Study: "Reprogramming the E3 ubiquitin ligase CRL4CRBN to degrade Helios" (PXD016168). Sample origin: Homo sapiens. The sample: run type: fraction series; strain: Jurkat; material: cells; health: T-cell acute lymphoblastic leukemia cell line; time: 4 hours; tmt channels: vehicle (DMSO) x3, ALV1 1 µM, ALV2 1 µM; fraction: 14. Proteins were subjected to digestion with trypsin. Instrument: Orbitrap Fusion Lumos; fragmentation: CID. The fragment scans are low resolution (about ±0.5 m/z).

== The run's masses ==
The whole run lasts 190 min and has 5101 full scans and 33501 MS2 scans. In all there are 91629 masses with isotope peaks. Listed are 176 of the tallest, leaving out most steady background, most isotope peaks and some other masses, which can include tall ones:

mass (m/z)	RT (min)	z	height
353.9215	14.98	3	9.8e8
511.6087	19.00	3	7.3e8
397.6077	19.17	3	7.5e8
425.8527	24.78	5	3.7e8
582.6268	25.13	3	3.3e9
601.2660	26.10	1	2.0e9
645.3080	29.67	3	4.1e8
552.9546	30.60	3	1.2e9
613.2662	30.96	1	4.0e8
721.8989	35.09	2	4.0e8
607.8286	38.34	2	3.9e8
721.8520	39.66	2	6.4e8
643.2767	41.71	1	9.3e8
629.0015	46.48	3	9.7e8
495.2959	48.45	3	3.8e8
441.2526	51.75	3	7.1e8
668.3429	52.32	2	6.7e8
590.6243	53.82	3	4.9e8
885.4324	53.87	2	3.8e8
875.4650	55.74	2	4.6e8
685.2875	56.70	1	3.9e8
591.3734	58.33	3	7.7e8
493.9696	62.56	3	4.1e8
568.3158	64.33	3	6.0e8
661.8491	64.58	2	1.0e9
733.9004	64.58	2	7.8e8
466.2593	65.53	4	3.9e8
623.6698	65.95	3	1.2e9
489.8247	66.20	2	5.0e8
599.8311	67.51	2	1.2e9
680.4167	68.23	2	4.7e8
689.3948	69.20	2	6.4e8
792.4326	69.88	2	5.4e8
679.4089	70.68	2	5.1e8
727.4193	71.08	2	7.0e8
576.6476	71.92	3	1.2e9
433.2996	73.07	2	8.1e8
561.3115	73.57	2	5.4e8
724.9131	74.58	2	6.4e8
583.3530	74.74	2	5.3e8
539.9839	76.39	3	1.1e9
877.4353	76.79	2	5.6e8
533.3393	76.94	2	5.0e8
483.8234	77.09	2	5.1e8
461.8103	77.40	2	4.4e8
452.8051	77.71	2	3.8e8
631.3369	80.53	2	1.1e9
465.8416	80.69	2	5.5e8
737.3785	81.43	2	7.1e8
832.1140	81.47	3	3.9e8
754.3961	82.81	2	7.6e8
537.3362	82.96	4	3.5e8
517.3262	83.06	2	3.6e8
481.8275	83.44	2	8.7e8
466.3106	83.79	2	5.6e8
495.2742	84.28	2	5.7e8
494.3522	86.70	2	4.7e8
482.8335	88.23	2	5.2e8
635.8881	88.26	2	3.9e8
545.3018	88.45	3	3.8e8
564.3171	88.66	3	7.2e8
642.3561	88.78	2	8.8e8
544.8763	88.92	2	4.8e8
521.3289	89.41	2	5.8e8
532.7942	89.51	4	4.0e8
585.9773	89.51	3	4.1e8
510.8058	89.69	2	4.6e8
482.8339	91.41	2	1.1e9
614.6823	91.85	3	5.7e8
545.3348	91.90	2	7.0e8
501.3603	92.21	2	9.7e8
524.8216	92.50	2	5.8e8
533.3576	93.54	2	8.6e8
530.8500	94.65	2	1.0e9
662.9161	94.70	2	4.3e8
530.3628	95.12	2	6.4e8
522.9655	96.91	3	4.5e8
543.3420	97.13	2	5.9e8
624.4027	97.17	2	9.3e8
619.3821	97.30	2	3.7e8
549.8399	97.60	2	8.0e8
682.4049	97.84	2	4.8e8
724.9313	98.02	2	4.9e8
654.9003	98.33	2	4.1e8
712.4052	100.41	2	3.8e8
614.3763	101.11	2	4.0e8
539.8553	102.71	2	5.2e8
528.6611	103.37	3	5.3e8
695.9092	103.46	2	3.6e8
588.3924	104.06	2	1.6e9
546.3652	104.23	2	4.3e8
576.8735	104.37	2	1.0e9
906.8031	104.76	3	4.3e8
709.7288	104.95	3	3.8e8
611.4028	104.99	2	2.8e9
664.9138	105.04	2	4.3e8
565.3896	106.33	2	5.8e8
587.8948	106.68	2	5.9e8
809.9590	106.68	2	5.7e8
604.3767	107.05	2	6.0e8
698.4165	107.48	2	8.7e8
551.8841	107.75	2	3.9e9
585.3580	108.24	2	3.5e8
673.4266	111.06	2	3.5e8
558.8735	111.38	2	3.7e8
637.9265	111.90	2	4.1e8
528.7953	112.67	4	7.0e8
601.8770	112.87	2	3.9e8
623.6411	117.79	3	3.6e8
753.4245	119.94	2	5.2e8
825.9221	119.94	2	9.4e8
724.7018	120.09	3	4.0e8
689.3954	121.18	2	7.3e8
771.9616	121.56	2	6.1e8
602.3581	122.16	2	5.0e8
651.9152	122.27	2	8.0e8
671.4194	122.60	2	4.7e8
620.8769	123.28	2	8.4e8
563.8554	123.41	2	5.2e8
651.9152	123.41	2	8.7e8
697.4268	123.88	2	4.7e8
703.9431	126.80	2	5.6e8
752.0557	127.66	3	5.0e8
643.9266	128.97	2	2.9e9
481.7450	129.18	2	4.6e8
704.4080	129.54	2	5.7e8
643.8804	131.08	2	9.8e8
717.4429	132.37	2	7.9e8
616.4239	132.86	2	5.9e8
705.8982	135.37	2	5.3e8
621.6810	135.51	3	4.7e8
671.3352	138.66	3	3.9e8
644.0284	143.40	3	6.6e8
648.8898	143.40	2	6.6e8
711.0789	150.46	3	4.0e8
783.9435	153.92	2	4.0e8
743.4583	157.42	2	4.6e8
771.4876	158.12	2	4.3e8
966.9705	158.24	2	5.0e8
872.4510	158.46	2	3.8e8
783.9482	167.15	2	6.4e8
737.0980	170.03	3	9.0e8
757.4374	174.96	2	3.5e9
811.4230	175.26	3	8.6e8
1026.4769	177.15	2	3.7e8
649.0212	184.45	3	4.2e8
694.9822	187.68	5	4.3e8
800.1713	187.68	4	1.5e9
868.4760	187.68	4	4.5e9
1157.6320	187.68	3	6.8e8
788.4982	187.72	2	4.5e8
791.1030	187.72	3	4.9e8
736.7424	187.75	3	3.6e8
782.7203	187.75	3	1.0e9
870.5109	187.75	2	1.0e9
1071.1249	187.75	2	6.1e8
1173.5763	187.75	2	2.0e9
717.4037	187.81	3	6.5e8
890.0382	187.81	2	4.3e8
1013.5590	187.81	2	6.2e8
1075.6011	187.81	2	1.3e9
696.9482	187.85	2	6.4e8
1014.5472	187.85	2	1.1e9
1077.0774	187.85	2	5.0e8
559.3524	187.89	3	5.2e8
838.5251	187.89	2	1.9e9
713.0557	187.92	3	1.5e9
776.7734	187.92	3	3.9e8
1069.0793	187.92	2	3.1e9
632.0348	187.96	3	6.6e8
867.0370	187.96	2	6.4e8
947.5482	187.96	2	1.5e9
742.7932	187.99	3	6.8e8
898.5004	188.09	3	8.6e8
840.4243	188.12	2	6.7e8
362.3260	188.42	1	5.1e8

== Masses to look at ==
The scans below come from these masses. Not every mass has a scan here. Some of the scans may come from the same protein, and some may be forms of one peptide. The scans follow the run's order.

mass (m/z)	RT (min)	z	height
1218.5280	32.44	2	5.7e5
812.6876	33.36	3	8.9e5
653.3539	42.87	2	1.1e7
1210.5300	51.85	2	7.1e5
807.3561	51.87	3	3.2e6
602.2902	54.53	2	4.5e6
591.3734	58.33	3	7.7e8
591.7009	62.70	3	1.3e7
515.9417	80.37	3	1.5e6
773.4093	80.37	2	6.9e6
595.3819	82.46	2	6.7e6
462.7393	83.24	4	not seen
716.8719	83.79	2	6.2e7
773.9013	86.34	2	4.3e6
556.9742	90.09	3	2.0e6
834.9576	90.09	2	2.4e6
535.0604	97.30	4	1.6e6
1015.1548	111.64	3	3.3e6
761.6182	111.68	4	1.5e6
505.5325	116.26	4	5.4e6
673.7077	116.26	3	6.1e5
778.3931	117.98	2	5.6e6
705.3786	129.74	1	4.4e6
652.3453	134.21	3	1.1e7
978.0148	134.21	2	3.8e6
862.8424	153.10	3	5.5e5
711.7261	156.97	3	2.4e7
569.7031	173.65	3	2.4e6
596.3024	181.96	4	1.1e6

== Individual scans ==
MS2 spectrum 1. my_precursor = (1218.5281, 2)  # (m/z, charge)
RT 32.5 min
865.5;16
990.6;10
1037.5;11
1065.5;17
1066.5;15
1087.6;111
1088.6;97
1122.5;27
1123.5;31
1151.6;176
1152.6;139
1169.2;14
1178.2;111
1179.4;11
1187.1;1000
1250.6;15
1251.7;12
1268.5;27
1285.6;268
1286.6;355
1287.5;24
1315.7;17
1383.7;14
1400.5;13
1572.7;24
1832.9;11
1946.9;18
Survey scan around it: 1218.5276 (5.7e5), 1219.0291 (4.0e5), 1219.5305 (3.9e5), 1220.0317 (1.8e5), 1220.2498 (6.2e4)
Peaks accounted for:
1122.5	y14
1285.6	y15 +Y
865.5	b6
1151.6	b10
1268.5	y15-NH3
1123.5	a10
1286.6	a11
1152.6	b10 M+1
Possible peptides: {"(tmt)-NM(ox)GGPYGGGN(deam)YGPGGSGGSGGYGGR": "possible, 60%"}

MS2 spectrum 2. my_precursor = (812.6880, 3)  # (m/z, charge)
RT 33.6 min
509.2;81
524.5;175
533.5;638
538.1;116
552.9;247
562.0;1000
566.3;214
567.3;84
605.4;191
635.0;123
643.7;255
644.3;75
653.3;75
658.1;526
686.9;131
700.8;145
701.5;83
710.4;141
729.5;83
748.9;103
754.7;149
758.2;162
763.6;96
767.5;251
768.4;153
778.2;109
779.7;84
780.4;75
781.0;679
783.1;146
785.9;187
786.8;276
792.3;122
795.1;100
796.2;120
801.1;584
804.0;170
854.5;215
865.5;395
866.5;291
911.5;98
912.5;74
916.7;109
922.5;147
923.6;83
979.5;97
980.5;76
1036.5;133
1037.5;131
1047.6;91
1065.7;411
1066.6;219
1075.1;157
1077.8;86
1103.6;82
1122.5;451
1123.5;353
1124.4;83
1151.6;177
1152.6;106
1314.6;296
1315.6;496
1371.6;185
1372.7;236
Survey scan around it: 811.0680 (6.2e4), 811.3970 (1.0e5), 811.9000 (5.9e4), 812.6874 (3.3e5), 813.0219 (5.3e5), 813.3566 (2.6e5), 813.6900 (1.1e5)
Peaks accounted for:
509.2	y5
566.3	y6 +G
653.3	y7 +S
710.4	y8 +G
767.5	y9 +G
854.5	y10 +S
911.5	y11 +G
533.5	y13²⁺ +PG
1122.5	y14 +G
562.0	y14²⁺
700.8	y16²⁺ +N(deam)Y
729.5	y17²⁺ +G
916.7	y21²⁺
605.4	b4
865.5	b6 +PY
922.5	b7 +G
979.5	b8 +G
1036.5	b9 +G
1151.6	b10 +N(deam)
1314.6	b11 +Y
1371.6	b12 +G
763.6	b14²⁺ +PG
792.3	b15²⁺ +G
783.1	b15-H2O²⁺
1065.7	y13 or b22-H2O²⁺
567.3	y6 M+1
768.4	y9 M+1
923.6	b7 M+1
980.5	b8 M+1
1123.5	y14 M+1
1152.6	b10 M+1
Possible peptides: {"(tmt)-NM(ox)GGPYGGGN(deam)YGPGGSGGSGGYGGR": "likely, 80%", "(tmt)-N(deam)M(ox)GGPYGGGNYGPGGSGGSGGYGGR": "unlikely, 10%"}

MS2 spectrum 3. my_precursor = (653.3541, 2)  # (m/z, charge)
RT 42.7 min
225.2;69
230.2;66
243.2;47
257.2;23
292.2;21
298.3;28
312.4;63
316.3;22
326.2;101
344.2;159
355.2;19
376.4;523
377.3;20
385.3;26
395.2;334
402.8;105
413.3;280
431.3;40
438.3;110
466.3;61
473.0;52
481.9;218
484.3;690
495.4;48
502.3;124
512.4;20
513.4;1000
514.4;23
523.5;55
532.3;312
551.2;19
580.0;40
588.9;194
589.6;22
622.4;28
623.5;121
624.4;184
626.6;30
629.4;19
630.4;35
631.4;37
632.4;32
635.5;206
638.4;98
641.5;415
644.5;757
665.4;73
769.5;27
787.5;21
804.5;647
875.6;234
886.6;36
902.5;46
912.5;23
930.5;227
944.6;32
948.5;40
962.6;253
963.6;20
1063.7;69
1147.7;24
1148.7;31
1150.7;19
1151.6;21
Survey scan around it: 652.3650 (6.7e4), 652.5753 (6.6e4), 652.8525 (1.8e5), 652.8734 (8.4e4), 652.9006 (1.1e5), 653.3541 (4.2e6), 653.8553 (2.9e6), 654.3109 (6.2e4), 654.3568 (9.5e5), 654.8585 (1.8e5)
Peaks accounted for:
376.4	y1 +K(tmt)
513.4	y2 +H
641.5	y3 +Q
804.5	y4 +Y
402.8	y4²⁺
875.6	y5 +A
438.3	y5²⁺
962.6	y6 +S
481.9	y6²⁺
1063.7	y7 +T
532.3	y7²⁺
588.9	y8²⁺ +L
243.2	b2 +(ac)-SL
344.2	b3 +T
431.3	b4 +S
502.3	b5 +A
665.4	b6 +Y
930.5	b8 +QH
495.4	y2-H2O
623.5	y3-H2O
624.4	y3-NH3
787.5	y4-NH3
944.6	y6-H2O
225.2	b2-H2O
326.2	b3-H2O
413.3	b4-H2O
484.3	b5-H2O
912.5	b8-H2O
316.3	a3
902.5	a8
644.5	prec-H2O²⁺
377.3	y1 M+1
514.4	y2 M+1
963.6	y6 M+1
Possible peptides: {"(ac)-SLTSAYQHK(tmt)": "confident, 99%"}

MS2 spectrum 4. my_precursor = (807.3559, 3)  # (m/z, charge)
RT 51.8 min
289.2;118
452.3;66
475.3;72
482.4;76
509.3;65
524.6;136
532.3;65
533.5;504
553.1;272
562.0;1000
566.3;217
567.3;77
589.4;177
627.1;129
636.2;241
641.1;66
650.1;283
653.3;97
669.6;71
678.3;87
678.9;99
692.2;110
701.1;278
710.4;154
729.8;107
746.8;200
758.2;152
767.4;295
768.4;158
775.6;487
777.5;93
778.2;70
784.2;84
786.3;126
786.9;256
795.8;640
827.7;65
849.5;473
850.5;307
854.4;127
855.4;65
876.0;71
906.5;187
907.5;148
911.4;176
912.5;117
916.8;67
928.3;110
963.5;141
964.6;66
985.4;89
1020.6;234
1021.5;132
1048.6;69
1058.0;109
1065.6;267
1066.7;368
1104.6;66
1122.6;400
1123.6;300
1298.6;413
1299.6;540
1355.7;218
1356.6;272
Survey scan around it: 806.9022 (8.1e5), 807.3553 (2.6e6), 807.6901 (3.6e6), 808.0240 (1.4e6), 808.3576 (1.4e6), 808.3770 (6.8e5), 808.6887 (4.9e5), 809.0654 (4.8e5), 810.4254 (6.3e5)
Peaks accounted for:
289.2	y3 +GGR
452.3	y4 +Y
509.3	y5 +G
566.3	y6 +G
653.3	y7 +S
710.4	y8 +G
767.4	y9 +G
854.4	y10 +S
911.4	y11 +G
1065.6	y13 +PG
533.5	y13²⁺
1122.6	y14 +G
562.0	y14²⁺
701.1	y16²⁺ +N(deam)Y
758.2	y18²⁺ +GG
786.3	y19²⁺ +G
475.3	b2 +(tmt)-NM
532.3	b3 +G
589.4	b4 +G
849.5	b6 +PY
906.5	b7 +G
963.5	b8 +G
482.4	b8²⁺
1020.6	b9 +G
1298.6	b11 +N(deam)Y
1355.7	b12 +G
678.3	b12²⁺
784.2	b15²⁺ +PGG
827.7	b16²⁺ +S
928.3	b19²⁺ +GGS
985.4	b21²⁺ +GG
1066.7	b22²⁺ +Y
1104.6	y14-H2O
777.5	y19-H2O²⁺
567.3	y6 M+1
768.4	y9 M+1
850.5	b6 M+1
855.4	y10 M+1
912.5	y11 M+1
1021.5	b9 M+1
Possible peptides: {"(tmt)-NMGGPYGGGN(deam)YGPGGSGGSGGYGGR": "probable, 85%"}

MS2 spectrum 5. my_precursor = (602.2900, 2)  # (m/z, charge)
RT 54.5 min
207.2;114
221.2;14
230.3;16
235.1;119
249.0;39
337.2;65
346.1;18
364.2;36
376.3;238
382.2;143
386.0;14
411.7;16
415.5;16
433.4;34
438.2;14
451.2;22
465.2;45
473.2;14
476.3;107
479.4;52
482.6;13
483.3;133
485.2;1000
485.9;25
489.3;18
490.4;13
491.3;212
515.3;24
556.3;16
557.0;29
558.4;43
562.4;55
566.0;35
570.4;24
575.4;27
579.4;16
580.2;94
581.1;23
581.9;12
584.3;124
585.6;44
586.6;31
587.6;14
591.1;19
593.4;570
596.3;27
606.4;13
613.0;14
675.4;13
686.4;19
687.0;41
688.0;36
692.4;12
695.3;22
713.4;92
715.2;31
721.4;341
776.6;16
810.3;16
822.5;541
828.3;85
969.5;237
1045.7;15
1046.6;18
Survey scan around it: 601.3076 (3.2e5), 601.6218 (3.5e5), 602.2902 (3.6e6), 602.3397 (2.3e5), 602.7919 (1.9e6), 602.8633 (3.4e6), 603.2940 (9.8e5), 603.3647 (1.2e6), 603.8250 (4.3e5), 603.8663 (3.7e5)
Peaks accounted for:
376.3	y1 +K(tmt)
491.3	y2 +D
606.4	y3 +D
721.4	y4 +D
822.5	y5 +T
969.5	y6 +F
485.2	y6²⁺
235.1	b2 +SF
382.2	b3 +F
483.3	b4 +T
713.4	b6 +DD
828.3	b7 +D
476.3	y6-H2O²⁺
364.2	b3-H2O
465.2	b4-H2O
580.2	b5-H2O
695.3	b6-H2O
207.2	a2
593.4	prec-H2O²⁺
581.1	b5-H2O M+1
Possible peptides: {"SFFTDDDK(tmt)": "confident, 99%"}

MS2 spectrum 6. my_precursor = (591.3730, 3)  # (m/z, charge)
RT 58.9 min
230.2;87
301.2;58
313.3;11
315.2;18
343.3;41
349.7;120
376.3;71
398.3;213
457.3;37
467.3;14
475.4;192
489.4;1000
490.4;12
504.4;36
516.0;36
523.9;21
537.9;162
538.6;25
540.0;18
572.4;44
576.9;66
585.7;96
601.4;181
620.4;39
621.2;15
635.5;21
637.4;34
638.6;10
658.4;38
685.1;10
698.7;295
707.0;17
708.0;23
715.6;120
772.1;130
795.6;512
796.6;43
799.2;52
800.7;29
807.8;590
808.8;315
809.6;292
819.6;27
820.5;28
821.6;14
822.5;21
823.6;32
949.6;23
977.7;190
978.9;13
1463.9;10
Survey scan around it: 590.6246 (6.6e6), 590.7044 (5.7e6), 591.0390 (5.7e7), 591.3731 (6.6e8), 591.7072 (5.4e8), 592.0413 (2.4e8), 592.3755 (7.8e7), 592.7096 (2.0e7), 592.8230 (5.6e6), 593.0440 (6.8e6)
Peaks accounted for:
376.3	y1 +K(tmt)
504.4	y2 +Q
601.4	y3 +P
301.2	y3²⁺
349.7	y4²⁺ +P
795.6	y5 +P
398.3	y5²⁺
576.9	y6²⁺ +K(tmt)
658.4	y7²⁺ +Y
715.6	y8²⁺ +N
343.3	b1 +(tmt)-L
457.3	b2 +N
620.4	b3 +Y
977.7	b4 +K(tmt)
489.4	b4²⁺
537.9	b5²⁺ +P
698.7	b8²⁺ or y4
585.7	prec-H2O³⁺
796.6	y5 M+1
978.9	b4 M+1
Possible peptides: {"(tmt)-LNYK(tmt)PPPQK(tmt)": "confident, 99%"}

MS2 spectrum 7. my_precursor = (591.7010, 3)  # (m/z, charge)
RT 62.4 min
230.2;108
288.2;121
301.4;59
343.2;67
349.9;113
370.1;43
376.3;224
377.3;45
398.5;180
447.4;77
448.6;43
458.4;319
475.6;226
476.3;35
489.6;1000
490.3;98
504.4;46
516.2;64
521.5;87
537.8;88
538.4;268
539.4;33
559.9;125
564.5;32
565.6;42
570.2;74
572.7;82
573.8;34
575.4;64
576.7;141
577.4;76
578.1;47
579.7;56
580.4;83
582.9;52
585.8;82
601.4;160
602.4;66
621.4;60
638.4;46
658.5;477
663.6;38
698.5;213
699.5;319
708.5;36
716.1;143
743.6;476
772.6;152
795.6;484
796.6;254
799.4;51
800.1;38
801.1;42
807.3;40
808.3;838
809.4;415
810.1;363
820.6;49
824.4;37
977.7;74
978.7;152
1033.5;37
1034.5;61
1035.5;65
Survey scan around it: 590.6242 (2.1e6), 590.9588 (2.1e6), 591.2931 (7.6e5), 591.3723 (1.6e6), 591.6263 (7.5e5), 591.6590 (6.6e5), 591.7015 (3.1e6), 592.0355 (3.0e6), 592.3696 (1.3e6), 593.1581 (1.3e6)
Against scan 6, the neutral mass is about 0.98 Da heavier. Recurring here: scan 6's y2, y3, y3²⁺, y4²⁺, y5, y5²⁺, y7²⁺ and y8²⁺.
Peaks accounted for:
376.3	y1 +K(tmt)
504.4	y2 +Q
601.4	y3 +P
301.4	y3²⁺
698.5	y4 +P
349.9	y4²⁺
795.6	y5 +P
398.5	y5²⁺
658.5	y7²⁺ +YK(tmt)
716.1	y8²⁺ +N(deam)
343.2	b1 +(tmt)-L
458.4	b2 +N(deam)
621.4	b3 +Y
978.7	b4 +K(tmt)
489.6	b4²⁺
538.4	b5²⁺ +P
699.5	b8²⁺ +PPQ
585.8	prec-H2O³⁺
377.3	y1 M+1
602.4	y3 M+1
796.6	y5 M+1
Possible peptides: {"(tmt)-LN(deam)YK(tmt)PPPQK(tmt)": "confident, 99%"}

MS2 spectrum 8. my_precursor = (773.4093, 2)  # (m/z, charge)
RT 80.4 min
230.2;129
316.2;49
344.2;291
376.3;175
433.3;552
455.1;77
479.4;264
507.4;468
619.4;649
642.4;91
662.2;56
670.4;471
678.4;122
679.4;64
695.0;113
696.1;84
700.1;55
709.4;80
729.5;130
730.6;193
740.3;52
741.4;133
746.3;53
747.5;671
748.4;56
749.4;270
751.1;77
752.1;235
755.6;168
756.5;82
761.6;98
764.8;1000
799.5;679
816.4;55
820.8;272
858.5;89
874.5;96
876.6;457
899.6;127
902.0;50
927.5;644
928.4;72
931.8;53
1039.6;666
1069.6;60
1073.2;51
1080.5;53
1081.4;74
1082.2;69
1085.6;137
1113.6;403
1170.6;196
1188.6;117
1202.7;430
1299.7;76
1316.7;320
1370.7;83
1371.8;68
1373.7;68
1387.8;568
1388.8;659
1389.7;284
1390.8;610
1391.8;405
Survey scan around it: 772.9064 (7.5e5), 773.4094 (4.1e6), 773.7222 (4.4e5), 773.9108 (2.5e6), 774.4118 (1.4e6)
Peaks accounted for:
376.3	y1 +K(tmt)
433.3	y2 +G
619.4	y3 +W
747.5	y4 +Q
876.6	y5 +E
1039.6	y6 +Y
1202.7	y7 +Y
344.2	b1 +(tmt)-N
507.4	b2 +Y
670.4	b3 +Y
799.5	b4 +E
927.5	b5 +Q
1113.6	b6 +W
1170.6	b7 +G
729.5	y4-H2O
730.6	y4-NH3
858.5	y5-H2O
316.2	a1
479.4	a2
642.4	a3
899.6	a5
1085.6	a6
764.8	prec-H2O²⁺
748.4	y4 M+1
928.4	b5 M+1
Possible peptides: {"(tmt)-NYYEQWGK(tmt)": "confident, 99%"}

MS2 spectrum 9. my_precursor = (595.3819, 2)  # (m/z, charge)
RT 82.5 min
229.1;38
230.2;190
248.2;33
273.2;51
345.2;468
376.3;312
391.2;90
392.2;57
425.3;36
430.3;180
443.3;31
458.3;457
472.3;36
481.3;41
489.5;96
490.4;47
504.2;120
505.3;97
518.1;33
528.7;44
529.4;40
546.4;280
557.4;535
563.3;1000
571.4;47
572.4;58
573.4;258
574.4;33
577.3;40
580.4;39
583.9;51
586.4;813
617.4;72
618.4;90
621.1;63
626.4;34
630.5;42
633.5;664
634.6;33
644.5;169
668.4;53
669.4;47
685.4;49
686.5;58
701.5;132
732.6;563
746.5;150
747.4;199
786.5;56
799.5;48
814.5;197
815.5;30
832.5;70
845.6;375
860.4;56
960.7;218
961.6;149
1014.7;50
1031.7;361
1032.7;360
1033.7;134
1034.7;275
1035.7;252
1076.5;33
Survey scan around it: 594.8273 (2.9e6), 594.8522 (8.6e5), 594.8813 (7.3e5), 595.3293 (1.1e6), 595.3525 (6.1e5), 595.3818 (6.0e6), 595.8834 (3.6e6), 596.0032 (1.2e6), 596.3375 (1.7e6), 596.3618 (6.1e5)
Peaks accounted for:
376.3	y1 +K(tmt)
489.5	y2 +L
546.4	y3 +G
633.5	y4 +S
732.6	y5 +V
845.6	y6 +I
345.2	b1 +(tmt)-D
458.3	b2 +I
557.4	b3 +V
644.5	b4 +S
701.5	b5 +G
814.5	b6 +L
472.3	y2-NH3
626.4	b4-H2O
430.3	a2
786.5	a6
586.4	prec-H2O²⁺
634.6	y4 M+1
815.5	b6 M+1
Possible peptides: {"(tmt)-DIVSGLK(tmt)": "probable, 90%", "(tmt)-DLVSGLK(tmt)": "unlikely, 5%"}

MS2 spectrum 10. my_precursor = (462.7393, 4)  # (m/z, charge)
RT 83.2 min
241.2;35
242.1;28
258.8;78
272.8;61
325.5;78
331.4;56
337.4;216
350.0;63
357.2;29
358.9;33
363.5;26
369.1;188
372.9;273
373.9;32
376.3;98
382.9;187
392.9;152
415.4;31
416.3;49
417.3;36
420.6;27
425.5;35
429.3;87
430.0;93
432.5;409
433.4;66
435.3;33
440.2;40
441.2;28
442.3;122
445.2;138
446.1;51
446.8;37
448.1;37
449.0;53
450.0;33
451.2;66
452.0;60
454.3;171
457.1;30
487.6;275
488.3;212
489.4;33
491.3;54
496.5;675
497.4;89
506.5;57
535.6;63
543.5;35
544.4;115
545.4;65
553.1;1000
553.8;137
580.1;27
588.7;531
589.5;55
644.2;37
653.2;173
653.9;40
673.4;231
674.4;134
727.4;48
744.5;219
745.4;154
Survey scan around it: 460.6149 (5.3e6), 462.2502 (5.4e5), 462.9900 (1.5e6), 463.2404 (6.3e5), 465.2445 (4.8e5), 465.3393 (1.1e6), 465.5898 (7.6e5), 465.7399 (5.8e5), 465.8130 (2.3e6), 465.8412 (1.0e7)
Peaks accounted for:
382.9	y6²⁺
432.5	y7²⁺ +V
496.5	y8²⁺ +Q
553.1	y9²⁺ +L
369.1	y9³⁺
588.7	y10²⁺ +A
392.9	y10³⁺
653.2	y11²⁺ +E
416.3	b1 +(tmt)-W
544.4	b2 +Q
673.4	b3 +E
744.5	b4 +A
674.4	b3 M+1
Possible peptides: {"(tmt)-WQEALQVAEHHDR": "confident, 99%"}

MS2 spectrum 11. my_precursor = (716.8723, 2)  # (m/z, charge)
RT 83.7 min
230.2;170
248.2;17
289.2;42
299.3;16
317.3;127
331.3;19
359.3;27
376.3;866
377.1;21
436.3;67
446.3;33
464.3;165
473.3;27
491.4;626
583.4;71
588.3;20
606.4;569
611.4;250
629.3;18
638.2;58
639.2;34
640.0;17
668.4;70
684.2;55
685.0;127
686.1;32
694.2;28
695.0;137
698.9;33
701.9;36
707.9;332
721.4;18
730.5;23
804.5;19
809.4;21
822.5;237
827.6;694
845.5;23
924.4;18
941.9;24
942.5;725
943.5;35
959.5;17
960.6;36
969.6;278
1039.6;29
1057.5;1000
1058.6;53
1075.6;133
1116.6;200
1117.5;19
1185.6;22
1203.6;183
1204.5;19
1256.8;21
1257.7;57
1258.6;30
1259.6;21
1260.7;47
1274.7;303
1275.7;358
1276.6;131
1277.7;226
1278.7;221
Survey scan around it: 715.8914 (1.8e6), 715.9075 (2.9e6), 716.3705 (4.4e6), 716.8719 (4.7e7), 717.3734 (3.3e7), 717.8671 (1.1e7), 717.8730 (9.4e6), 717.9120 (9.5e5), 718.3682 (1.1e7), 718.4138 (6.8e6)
Relative to scan 5, this peptide measures about 229.16 Da heavier. The peaks in common include that scan's y1, y2, y3, y5 and y6. Shifted by that mass: scan 5's b2 to 464.3, b3 to 611.4, b6 to 942.5, b7 to 1057.5.
Peaks accounted for:
376.3	y1 +K(tmt)
491.4	y2 +D
606.4	y3 +D
822.5	y5 +TD
969.6	y6 +F
1116.6	y7 +F
317.3	b1 +(tmt)-S
464.3	b2 +F
611.4	b3 +F
827.6	b5 +TD
942.5	b6 +D
1057.5	b7 +D
359.3	y1-NH3
473.3	y2-H2O
804.5	y5-H2O
446.3	b2-H2O
809.4	b5-H2O
1039.6	b7-H2O
289.2	a1
436.3	a2
583.4	a3
707.9	prec-H2O²⁺
377.1	y1 M+1
943.5	b6 M+1
1058.6	b7 M+1
1117.5	y7 M+1
Possible peptides: {"(tmt)-SFFTDDDK(tmt)": "confident, 99%"}

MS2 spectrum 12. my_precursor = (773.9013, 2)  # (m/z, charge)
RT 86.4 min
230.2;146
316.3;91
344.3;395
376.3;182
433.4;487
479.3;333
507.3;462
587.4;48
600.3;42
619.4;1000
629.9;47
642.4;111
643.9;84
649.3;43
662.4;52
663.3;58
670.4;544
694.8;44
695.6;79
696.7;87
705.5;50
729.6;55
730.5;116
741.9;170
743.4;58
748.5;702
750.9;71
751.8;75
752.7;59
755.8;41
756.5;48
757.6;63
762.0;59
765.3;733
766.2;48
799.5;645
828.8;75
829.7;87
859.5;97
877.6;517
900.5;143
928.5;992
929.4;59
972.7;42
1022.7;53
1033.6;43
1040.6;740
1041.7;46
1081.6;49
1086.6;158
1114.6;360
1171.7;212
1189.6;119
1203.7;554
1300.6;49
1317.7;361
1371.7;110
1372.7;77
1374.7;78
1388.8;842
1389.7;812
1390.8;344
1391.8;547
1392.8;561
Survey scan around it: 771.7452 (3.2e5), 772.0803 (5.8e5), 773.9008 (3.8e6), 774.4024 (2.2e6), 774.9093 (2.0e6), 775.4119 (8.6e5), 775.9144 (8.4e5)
Relative to scan 8, this peptide measures about 0.98 Da heavier. Recurring here: that scan's b1, b2, b3, b4, y1, y2 and y3.
Peaks accounted for:
376.3	y1 +K(tmt)
433.4	y2 +G
619.4	y3 +W
748.5	y4 +Q(deam)
877.6	y5 +E
1040.6	y6 +Y
1203.7	y7 +Y
344.3	b1 +(tmt)-N
507.3	b2 +Y
670.4	b3 +Y
799.5	b4 +E
928.5	b5 +Q(deam)
1114.6	b6 +W
1171.7	b7 +G
730.5	y4-H2O
859.5	y5-H2O
1022.7	y6-H2O
316.3	a1
479.3	a2
642.4	a3
900.5	a5
1086.6	a6
765.3	prec-H2O²⁺
929.4	b5 M+1
1041.7	y6 M+1
Possible peptides: {"(tmt)-NYYEQ(deam)WGK(tmt)": "confident, 99%"}

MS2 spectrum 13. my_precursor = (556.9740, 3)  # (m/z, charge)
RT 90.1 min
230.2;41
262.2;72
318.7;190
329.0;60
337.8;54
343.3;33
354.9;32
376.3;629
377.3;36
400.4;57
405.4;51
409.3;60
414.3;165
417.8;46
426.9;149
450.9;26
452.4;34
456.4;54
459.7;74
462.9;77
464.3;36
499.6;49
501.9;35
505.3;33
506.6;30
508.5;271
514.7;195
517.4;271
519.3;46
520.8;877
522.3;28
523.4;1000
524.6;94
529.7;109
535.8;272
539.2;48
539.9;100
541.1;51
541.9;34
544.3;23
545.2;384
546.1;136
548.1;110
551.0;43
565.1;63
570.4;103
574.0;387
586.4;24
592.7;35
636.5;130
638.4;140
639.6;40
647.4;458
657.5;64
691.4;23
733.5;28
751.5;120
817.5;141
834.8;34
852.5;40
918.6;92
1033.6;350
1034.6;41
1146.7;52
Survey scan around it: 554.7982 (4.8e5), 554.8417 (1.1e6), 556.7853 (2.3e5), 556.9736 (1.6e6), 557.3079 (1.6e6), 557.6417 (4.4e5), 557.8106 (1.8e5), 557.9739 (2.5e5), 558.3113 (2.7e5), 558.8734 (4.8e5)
Peaks accounted for:
376.3	y1 +K(tmt)
523.4	y2 +M(ox)
262.2	y2²⁺
636.5	y3 +L
318.7	y3²⁺
751.5	y4 +D
852.5	y5 +T
426.9	y5²⁺
343.3	b1 +(tmt)-I
456.4	b2 +L
570.4	b3 +N
657.5	b4 +S
817.5	b5 +C(cam)
409.3	b5²⁺
918.6	b6 +T
1033.6	b7 +D
517.4	b7²⁺
1146.7	b8 +L
574.0	b8²⁺
647.4	b9²⁺ +M(ox)
505.3	y2-H2O
733.5	y4-H2O
400.4	b5-H2O²⁺
450.9	b6-H2O²⁺
508.5	b7-H2O²⁺
638.4	b9-H2O²⁺
377.3	y1 M+1
1034.6	b7 M+1
Possible peptides: {"(tmt)-ILNSC(cam)TDLM(ox)K(tmt)": "confident, 99%"}

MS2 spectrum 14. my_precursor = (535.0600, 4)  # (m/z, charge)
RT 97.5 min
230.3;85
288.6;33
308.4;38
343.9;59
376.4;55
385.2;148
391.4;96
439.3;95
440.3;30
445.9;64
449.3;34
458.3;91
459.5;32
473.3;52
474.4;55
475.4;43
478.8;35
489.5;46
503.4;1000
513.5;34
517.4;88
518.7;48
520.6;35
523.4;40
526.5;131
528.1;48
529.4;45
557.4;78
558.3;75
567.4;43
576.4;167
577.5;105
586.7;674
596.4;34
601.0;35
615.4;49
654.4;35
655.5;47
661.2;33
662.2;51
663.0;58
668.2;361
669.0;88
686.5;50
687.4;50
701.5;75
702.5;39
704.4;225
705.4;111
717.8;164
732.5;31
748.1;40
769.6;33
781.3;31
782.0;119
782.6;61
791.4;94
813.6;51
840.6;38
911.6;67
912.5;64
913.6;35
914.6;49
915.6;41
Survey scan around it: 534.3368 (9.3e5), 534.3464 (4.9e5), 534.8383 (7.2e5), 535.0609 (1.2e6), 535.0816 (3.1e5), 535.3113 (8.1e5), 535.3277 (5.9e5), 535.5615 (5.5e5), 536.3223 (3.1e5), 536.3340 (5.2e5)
Relative to scan 9, the neutral mass is about 947.46 Da heavier. Recurring here: that scan's b2, b3 and b5.
Peaks accounted for:
439.3	y3 +TYR
576.4	y4 +H
704.4	y5 +Q
840.6	y12²⁺
458.3	b2 +(tmt)-DI
557.4	b3 +V
701.5	b5 +SG
586.7	b7²⁺ +LK(tmt)
668.2	b8²⁺ +Y
717.8	b9²⁺ +V
687.4	y5-NH3
529.4	a3
782.0	y11-H2O²⁺ or b10²⁺
459.5	b2 M+1
702.5	b5 M+1
705.4	y5 M+1
Possible peptides: {"(tmt)-DIVSGLK(tmt)YVQHTYR": "confident, 99%"}

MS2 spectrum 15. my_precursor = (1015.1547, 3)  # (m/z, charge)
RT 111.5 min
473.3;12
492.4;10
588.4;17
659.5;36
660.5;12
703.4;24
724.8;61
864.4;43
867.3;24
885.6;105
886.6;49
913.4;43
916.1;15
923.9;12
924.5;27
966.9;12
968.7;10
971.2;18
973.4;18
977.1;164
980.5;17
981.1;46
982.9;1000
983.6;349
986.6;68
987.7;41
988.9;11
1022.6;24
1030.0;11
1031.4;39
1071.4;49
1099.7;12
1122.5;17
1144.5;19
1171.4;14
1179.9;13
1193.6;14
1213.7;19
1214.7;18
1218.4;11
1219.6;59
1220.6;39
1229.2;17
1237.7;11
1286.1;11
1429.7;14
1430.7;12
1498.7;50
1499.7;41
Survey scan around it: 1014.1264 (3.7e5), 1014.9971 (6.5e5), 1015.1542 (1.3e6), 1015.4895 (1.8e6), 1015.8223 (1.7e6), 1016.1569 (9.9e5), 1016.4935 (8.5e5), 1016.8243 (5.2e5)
Peaks accounted for:
659.5	y4
885.6	y6 +PE
986.6	y7 +T
724.8	y11²⁺
977.1	y15²⁺
703.4	b4
1219.6	b8
1498.7	b11-H3PO4
867.3	b13-H3PO4²⁺
1031.4	b16-H3PO4²⁺
982.9	prec-H3PO4³⁺
660.5	y4 M+1
886.6	y6 M+1
987.7	y7 M+1
1220.6	b8 M+1
1499.7	b11-H3PO4 M+1
Possible peptides: {"(tmt)-QDDDLNC(cam)EPLS(ph)PHNITPEPVSK(tmt)": "confident, 98%"}

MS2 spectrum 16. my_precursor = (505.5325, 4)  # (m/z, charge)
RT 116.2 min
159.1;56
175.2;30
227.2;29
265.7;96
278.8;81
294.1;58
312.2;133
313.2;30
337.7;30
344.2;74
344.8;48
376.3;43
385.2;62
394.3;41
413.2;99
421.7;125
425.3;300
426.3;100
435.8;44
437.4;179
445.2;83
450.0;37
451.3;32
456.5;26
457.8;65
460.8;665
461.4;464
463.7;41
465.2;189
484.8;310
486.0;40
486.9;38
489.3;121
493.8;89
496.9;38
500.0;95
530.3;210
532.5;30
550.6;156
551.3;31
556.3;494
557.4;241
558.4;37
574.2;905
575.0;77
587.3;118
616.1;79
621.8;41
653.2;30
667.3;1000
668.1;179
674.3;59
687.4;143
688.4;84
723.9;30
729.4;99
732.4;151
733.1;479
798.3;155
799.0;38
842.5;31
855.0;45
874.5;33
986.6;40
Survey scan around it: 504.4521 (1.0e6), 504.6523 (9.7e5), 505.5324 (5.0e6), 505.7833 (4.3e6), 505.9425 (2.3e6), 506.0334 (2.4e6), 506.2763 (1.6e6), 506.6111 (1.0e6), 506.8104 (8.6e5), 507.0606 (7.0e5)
Peaks accounted for:
175.2	y1 +R
312.2	y2 +H
425.3	y3 +I
556.3	y4 +M
278.8	y4²⁺
687.4	y5 +M
437.4	y6²⁺ +W
550.6	y8²⁺ +PE
460.8	b4²⁺
574.2	b6²⁺ +PE
667.3	b7²⁺ +W
732.4	b8²⁺ +M
798.3	b9²⁺ +M
159.1	imm(W)
426.3	y3 M+1
557.4	y4 M+1
688.4	y5 M+1
Possible peptides: {"(tmt)-YGIK(tmt)PEWMMIHR": "confident, 99%"}

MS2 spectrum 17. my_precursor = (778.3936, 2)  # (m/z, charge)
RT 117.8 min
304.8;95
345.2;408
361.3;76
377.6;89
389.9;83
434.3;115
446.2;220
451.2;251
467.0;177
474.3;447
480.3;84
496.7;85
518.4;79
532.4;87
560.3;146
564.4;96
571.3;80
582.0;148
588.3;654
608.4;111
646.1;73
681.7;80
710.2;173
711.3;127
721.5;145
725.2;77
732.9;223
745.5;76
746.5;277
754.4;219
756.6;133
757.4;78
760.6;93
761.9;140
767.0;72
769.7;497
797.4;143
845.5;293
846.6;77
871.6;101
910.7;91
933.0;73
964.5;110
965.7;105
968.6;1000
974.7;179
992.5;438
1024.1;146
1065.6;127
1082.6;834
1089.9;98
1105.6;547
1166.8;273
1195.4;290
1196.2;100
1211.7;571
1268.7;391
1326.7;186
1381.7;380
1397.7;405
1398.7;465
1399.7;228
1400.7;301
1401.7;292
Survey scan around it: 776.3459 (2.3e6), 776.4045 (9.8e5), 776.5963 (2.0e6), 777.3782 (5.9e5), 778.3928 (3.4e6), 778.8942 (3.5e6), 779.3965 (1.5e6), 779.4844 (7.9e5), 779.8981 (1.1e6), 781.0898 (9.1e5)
Peaks accounted for:
451.2	y3 +YLR
564.4	y4 +L
871.6	y6 +C(cam)F
968.6	y7 +P
1082.6	y8 +N
1211.7	y9 +E
345.2	b1 +(tmt)-D
474.3	b2 +E
588.3	b3 +N
845.5	b5 +PC(cam)
992.5	b6 +F
1105.6	b7 +L
1268.7	b8 +Y
1381.7	b9 +L
434.3	y3-NH3
1065.6	y8-NH3
571.3	b3-NH3
446.2	a2
560.3	a3
964.5	a6
769.7	prec-H2O²⁺
846.6	b5 M+1
Possible peptides: {"(tmt)-DENPC(cam)FLYLR": "confident, 99%"}

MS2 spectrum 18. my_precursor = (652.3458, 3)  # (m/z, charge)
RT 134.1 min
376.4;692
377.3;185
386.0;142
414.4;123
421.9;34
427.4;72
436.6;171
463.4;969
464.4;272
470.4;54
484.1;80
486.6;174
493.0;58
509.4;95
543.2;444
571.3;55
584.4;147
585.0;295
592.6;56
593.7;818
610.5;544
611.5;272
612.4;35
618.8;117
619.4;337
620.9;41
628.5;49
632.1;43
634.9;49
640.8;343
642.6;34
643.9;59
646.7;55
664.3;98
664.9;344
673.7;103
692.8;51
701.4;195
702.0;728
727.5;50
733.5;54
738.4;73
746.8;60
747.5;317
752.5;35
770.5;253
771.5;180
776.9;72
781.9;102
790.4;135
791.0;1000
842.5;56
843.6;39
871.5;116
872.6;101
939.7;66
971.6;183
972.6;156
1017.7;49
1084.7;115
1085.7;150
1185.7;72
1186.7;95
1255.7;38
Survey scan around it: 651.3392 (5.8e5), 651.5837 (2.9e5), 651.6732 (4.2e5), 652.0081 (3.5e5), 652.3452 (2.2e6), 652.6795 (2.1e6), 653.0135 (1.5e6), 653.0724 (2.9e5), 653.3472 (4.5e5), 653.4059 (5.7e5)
Peaks accounted for:
376.4	y1 +K(tmt)
463.4	y2 +S
610.5	y3 +F
770.5	y4 +C(cam)
386.0	y4²⁺
871.5	y5 +T
436.6	y5²⁺
493.0	y6²⁺ +L
414.4	b2 +(tmt)-LA
727.5	b5 +PSE
842.5	b6 +D
421.9	b6²⁺
971.6	b7 +E
486.6	b7²⁺
1084.7	b8 +L
543.2	b8²⁺
1185.7	b9 +T
593.7	b9²⁺
673.7	b10²⁺ +C(cam)
790.4	b12²⁺ +FS
752.5	y4-H2O
484.1	y6-H2O²⁺
584.4	b9-H2O²⁺
377.3	y1 M+1
464.4	y2 M+1
611.5	y3 M+1
843.6	b6 M+1
Possible peptides: {"(tmt)-LAPSEDELTC(cam)FSK(tmt)": "confident, 99%"}

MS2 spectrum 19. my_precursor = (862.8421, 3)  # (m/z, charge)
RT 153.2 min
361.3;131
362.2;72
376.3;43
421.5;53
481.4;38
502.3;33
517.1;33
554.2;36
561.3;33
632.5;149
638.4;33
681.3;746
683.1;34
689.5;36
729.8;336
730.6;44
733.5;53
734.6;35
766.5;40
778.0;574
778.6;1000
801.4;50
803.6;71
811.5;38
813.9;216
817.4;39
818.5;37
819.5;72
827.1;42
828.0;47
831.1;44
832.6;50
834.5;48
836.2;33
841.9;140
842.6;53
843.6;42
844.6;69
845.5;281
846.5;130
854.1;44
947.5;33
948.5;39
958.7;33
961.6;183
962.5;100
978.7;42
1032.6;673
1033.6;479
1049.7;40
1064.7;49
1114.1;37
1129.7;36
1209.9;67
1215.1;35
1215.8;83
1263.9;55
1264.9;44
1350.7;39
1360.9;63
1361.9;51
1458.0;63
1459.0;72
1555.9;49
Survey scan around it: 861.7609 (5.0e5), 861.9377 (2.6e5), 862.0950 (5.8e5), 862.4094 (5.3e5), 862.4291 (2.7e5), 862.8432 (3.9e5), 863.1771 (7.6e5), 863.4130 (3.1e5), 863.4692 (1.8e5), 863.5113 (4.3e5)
Peaks accounted for:
376.3	y1 +K(tmt)
841.9	y5
1263.9	y9
1360.9	y10 +P
681.3	y10²⁺
1458.0	y11 +P
729.8	y11²⁺
778.0	y12²⁺ +P
813.9	y13²⁺ +A
361.3	b1 +(tmt)-M
561.3	b3 +VT
733.5	b5 +AT
961.6	b7 +EV
1032.6	b8 +A
1129.7	b9 +P
854.1	y14-H2O²⁺
844.6	b6-H2O
845.5	b6-NH3
632.5	b4 or y9²⁺
846.5	b6-NH3 M+1
962.5	b7 M+1
1033.6	b8 M+1
1264.9	y9 M+1
1361.9	y10 M+1
Possible peptides: {"(tmt)-MVTATEVAPPPPPVEVPIRK(tmt)": "confident, 99%"}

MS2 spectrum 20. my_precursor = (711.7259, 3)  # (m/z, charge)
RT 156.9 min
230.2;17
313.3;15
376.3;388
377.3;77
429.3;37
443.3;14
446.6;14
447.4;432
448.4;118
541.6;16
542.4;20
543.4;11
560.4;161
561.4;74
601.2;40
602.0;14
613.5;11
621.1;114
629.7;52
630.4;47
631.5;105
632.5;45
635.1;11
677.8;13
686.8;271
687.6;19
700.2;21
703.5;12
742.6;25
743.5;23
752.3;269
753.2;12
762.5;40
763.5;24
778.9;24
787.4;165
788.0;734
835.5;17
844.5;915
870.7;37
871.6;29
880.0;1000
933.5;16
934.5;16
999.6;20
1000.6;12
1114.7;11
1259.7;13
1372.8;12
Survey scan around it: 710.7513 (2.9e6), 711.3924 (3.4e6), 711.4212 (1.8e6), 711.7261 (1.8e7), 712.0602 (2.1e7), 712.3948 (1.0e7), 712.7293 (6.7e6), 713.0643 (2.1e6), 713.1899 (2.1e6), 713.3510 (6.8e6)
Peaks accounted for:
376.3	y1 +K(tmt)
447.4	y2 +A
560.4	y3 +L
631.5	y4 +A
762.5	y5 +M
443.3	b3 +(tmt)-AAA
742.6	b6 +GEL
999.6	b8 +QE
1114.7	b9 +D
686.8	b12²⁺ +SGL
752.3	b13²⁺ +M
787.4	b14²⁺ +A
429.3	y2-H2O
542.4	y3-H2O
621.1	b11-H2O²⁺
377.3	y1 M+1
448.4	y2 M+1
561.4	y3 M+1
763.5	y5 M+1
1000.6	b8 M+1
Possible peptides: {"(tmt)-AAAGELQEDSGLMALAK(tmt)": "confident, 99%"}

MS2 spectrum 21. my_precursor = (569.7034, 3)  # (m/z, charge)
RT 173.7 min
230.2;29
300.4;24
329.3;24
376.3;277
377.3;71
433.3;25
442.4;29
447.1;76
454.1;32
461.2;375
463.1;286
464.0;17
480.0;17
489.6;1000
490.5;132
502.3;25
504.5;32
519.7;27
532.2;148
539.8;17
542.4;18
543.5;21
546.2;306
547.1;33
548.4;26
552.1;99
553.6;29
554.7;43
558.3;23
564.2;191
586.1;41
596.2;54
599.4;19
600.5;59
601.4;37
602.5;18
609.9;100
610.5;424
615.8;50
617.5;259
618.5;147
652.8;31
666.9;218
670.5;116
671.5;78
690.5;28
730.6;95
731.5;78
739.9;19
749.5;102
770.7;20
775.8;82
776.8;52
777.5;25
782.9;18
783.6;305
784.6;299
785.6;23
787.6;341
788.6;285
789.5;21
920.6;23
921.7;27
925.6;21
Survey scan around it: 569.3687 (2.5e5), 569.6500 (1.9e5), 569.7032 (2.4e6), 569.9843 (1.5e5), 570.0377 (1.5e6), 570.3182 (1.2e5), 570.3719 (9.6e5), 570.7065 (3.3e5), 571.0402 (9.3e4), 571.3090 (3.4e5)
Peaks accounted for:
376.3	y1 +K(tmt)
617.5	y3 +QL
730.6	y4 +L
787.6	y5 +G
463.1	y6²⁺ +H
329.3	b1 +(tmt)-V
442.4	b2 +I
670.5	b4 +EV
783.6	b5 +L
920.6	b6 +H
461.2	b6²⁺
489.6	b7²⁺ +G
546.2	b8²⁺ +L
609.9	b9²⁺ +Q
600.5	y3-NH3
543.5	a3
377.3	y1 M+1
Possible peptides: {"(tmt)-VIEVLHGLQLK(tmt)": "confident, 99%"}

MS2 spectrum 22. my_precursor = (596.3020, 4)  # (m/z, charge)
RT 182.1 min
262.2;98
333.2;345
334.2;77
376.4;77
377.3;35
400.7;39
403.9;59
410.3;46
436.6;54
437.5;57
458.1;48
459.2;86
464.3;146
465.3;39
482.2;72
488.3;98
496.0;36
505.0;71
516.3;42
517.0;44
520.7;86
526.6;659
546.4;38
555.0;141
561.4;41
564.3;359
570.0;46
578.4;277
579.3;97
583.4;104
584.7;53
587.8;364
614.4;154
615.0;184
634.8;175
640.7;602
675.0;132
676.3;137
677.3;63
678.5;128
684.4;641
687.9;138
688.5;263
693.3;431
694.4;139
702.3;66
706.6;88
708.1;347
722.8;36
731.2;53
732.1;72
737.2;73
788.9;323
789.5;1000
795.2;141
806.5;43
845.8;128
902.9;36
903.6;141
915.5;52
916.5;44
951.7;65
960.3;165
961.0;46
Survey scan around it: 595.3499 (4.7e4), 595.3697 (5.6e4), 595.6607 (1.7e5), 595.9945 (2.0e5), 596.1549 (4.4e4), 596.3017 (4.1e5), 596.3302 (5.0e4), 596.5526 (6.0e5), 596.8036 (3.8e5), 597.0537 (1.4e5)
Peaks accounted for:
262.2	y2 +SR
333.2	y3 +A
464.3	y4 +M
693.3	y6 +DN
806.5	y7 +L
505.0	y9²⁺ +SD
516.3	b6²⁺
614.4	b8²⁺ +PV
687.9	b9²⁺ +F
459.2	b9³⁺
488.3	b10³⁺ +S
788.9	b11²⁺ +D
526.6	b11³⁺
845.8	b12²⁺ +L
564.3	b12³⁺
960.3	b14²⁺ +DN
640.7	b14³⁺
684.4	b15³⁺ +M
708.1	b16³⁺ +A
578.4	y5 or y10²⁺
676.3	y6-NH3 or y12²⁺
465.3	y4 M+1
694.4	y6 M+1
Possible peptides: {"(tmt)-LDHLHWPVFSDLDNMASR": "confident, 99%"}

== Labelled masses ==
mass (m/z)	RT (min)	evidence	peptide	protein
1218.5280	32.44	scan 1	(tmt)-NM(ox)GGPYGGGN(deam)YGPGGSGGSGGYGGR (uncertain)	HNRNPA2B1, if the peptide is right
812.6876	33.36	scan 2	(tmt)-NM(ox)GGPYGGGN(deam)YGPGGSGGSGGYGGR (site uncertain)	HNRNPA2B1
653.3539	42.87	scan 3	(ac)-SLTSAYQHK(tmt)	NCKAP1L
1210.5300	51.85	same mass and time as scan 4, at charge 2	(tmt)-NMGGPYGGGN(deam)YGPGGSGGSGGYGGR	HNRNPA2B1
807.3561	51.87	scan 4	(tmt)-NMGGPYGGGN(deam)YGPGGSGGSGGYGGR	HNRNPA2B1
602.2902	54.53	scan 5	SFFTDDDK(tmt)	ARHGDIB
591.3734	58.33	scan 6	(tmt)-LNYK(tmt)PPPQK(tmt)	ARHGDIB
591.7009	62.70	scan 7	(tmt)-LN(deam)YK(tmt)PPPQK(tmt)	ARHGDIB
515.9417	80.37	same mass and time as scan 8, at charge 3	(tmt)-NYYEQWGK(tmt)	HNRNPA2B1
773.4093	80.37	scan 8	(tmt)-NYYEQWGK(tmt)	HNRNPA2B1
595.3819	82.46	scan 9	(tmt)-DIVSGLK(tmt)	ARHGDIB (or a close relative)
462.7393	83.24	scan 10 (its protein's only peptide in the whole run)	(tmt)-WQEALQVAEHHDR	IFT140 (rests on one peptide)
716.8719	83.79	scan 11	(tmt)-SFFTDDDK(tmt)	ARHGDIB
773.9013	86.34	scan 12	(tmt)-NYYEQ(deam)WGK(tmt)	HNRNPA2B1
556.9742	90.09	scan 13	(tmt)-ILNSC(cam)TDLM(ox)K(tmt)	HIP1R
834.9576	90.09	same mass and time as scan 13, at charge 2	(tmt)-ILNSC(cam)TDLM(ox)K(tmt)	HIP1R
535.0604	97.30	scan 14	(tmt)-DIVSGLK(tmt)YVQHTYR	ARHGDIB
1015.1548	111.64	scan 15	(tmt)-QDDDLNC(cam)EPLS(ph)PHNITPEPVSK(tmt)	ATF7IP
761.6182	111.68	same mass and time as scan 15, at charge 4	(tmt)-QDDDLNC(cam)EPLS(ph)PHNITPEPVSK(tmt)	ATF7IP
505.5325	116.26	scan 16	(tmt)-YGIK(tmt)PEWMMIHR	CHD4 (or a close relative)
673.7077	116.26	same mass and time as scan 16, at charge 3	(tmt)-YGIK(tmt)PEWMMIHR	CHD4 (or a close relative)
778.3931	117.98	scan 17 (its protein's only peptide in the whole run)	(tmt)-DENPC(cam)FLYLR	PAAT (rests on one peptide)
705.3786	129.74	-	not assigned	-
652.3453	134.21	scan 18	(tmt)-LAPSEDELTC(cam)FSK(tmt)	ATF7IP
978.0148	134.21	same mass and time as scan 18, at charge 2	(tmt)-LAPSEDELTC(cam)FSK(tmt)	ATF7IP
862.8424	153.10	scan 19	(tmt)-MVTATEVAPPPPPVEVPIRK(tmt)	CHD4
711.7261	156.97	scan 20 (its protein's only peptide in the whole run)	(tmt)-AAAGELQEDSGLMALAK(tmt)	EFHD1 (rests on one peptide)
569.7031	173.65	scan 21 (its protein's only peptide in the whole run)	(tmt)-VIEVLHGLQLK(tmt)	PHF20 (rests on one peptide)
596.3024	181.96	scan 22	(tmt)-LDHLHWPVFSDLDNMASR	EEF2K

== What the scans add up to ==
- Scans 2, 4, 8 and 12: 2 peptides of Heterogeneous nuclear ribonucleoproteins A2/B1 (HNRNPA2B1, P22626). These scans cover residues 39-46 and 326-350 of its 353 residues. Scan 1 may belong here too.
- Scans 5, 6, 7, 9, 11 and 14: 4 peptides of Rho GDP-dissociation inhibitor 2 (ARHGDIB, P52566). These scans cover residues 22-30, 118-131 and 176-183 of its 201 residues. 1 of the peptides could also come from a close relative.
- Scans 15 and 18: 2 peptides of Activating transcription factor 7-interacting protein 1 (ATF7IP, Q6VMQ6). These scans cover residues 103-124 and 442-454 of its 1270 residues.
- Scans 16 and 19: 2 peptides of Chromodomain-helicase-DNA-binding protein 4 (CHD4, Q14839). These scans cover residues 240-259 and 615-626 of its 1912 residues. 1 of the peptides could also come from a close relative.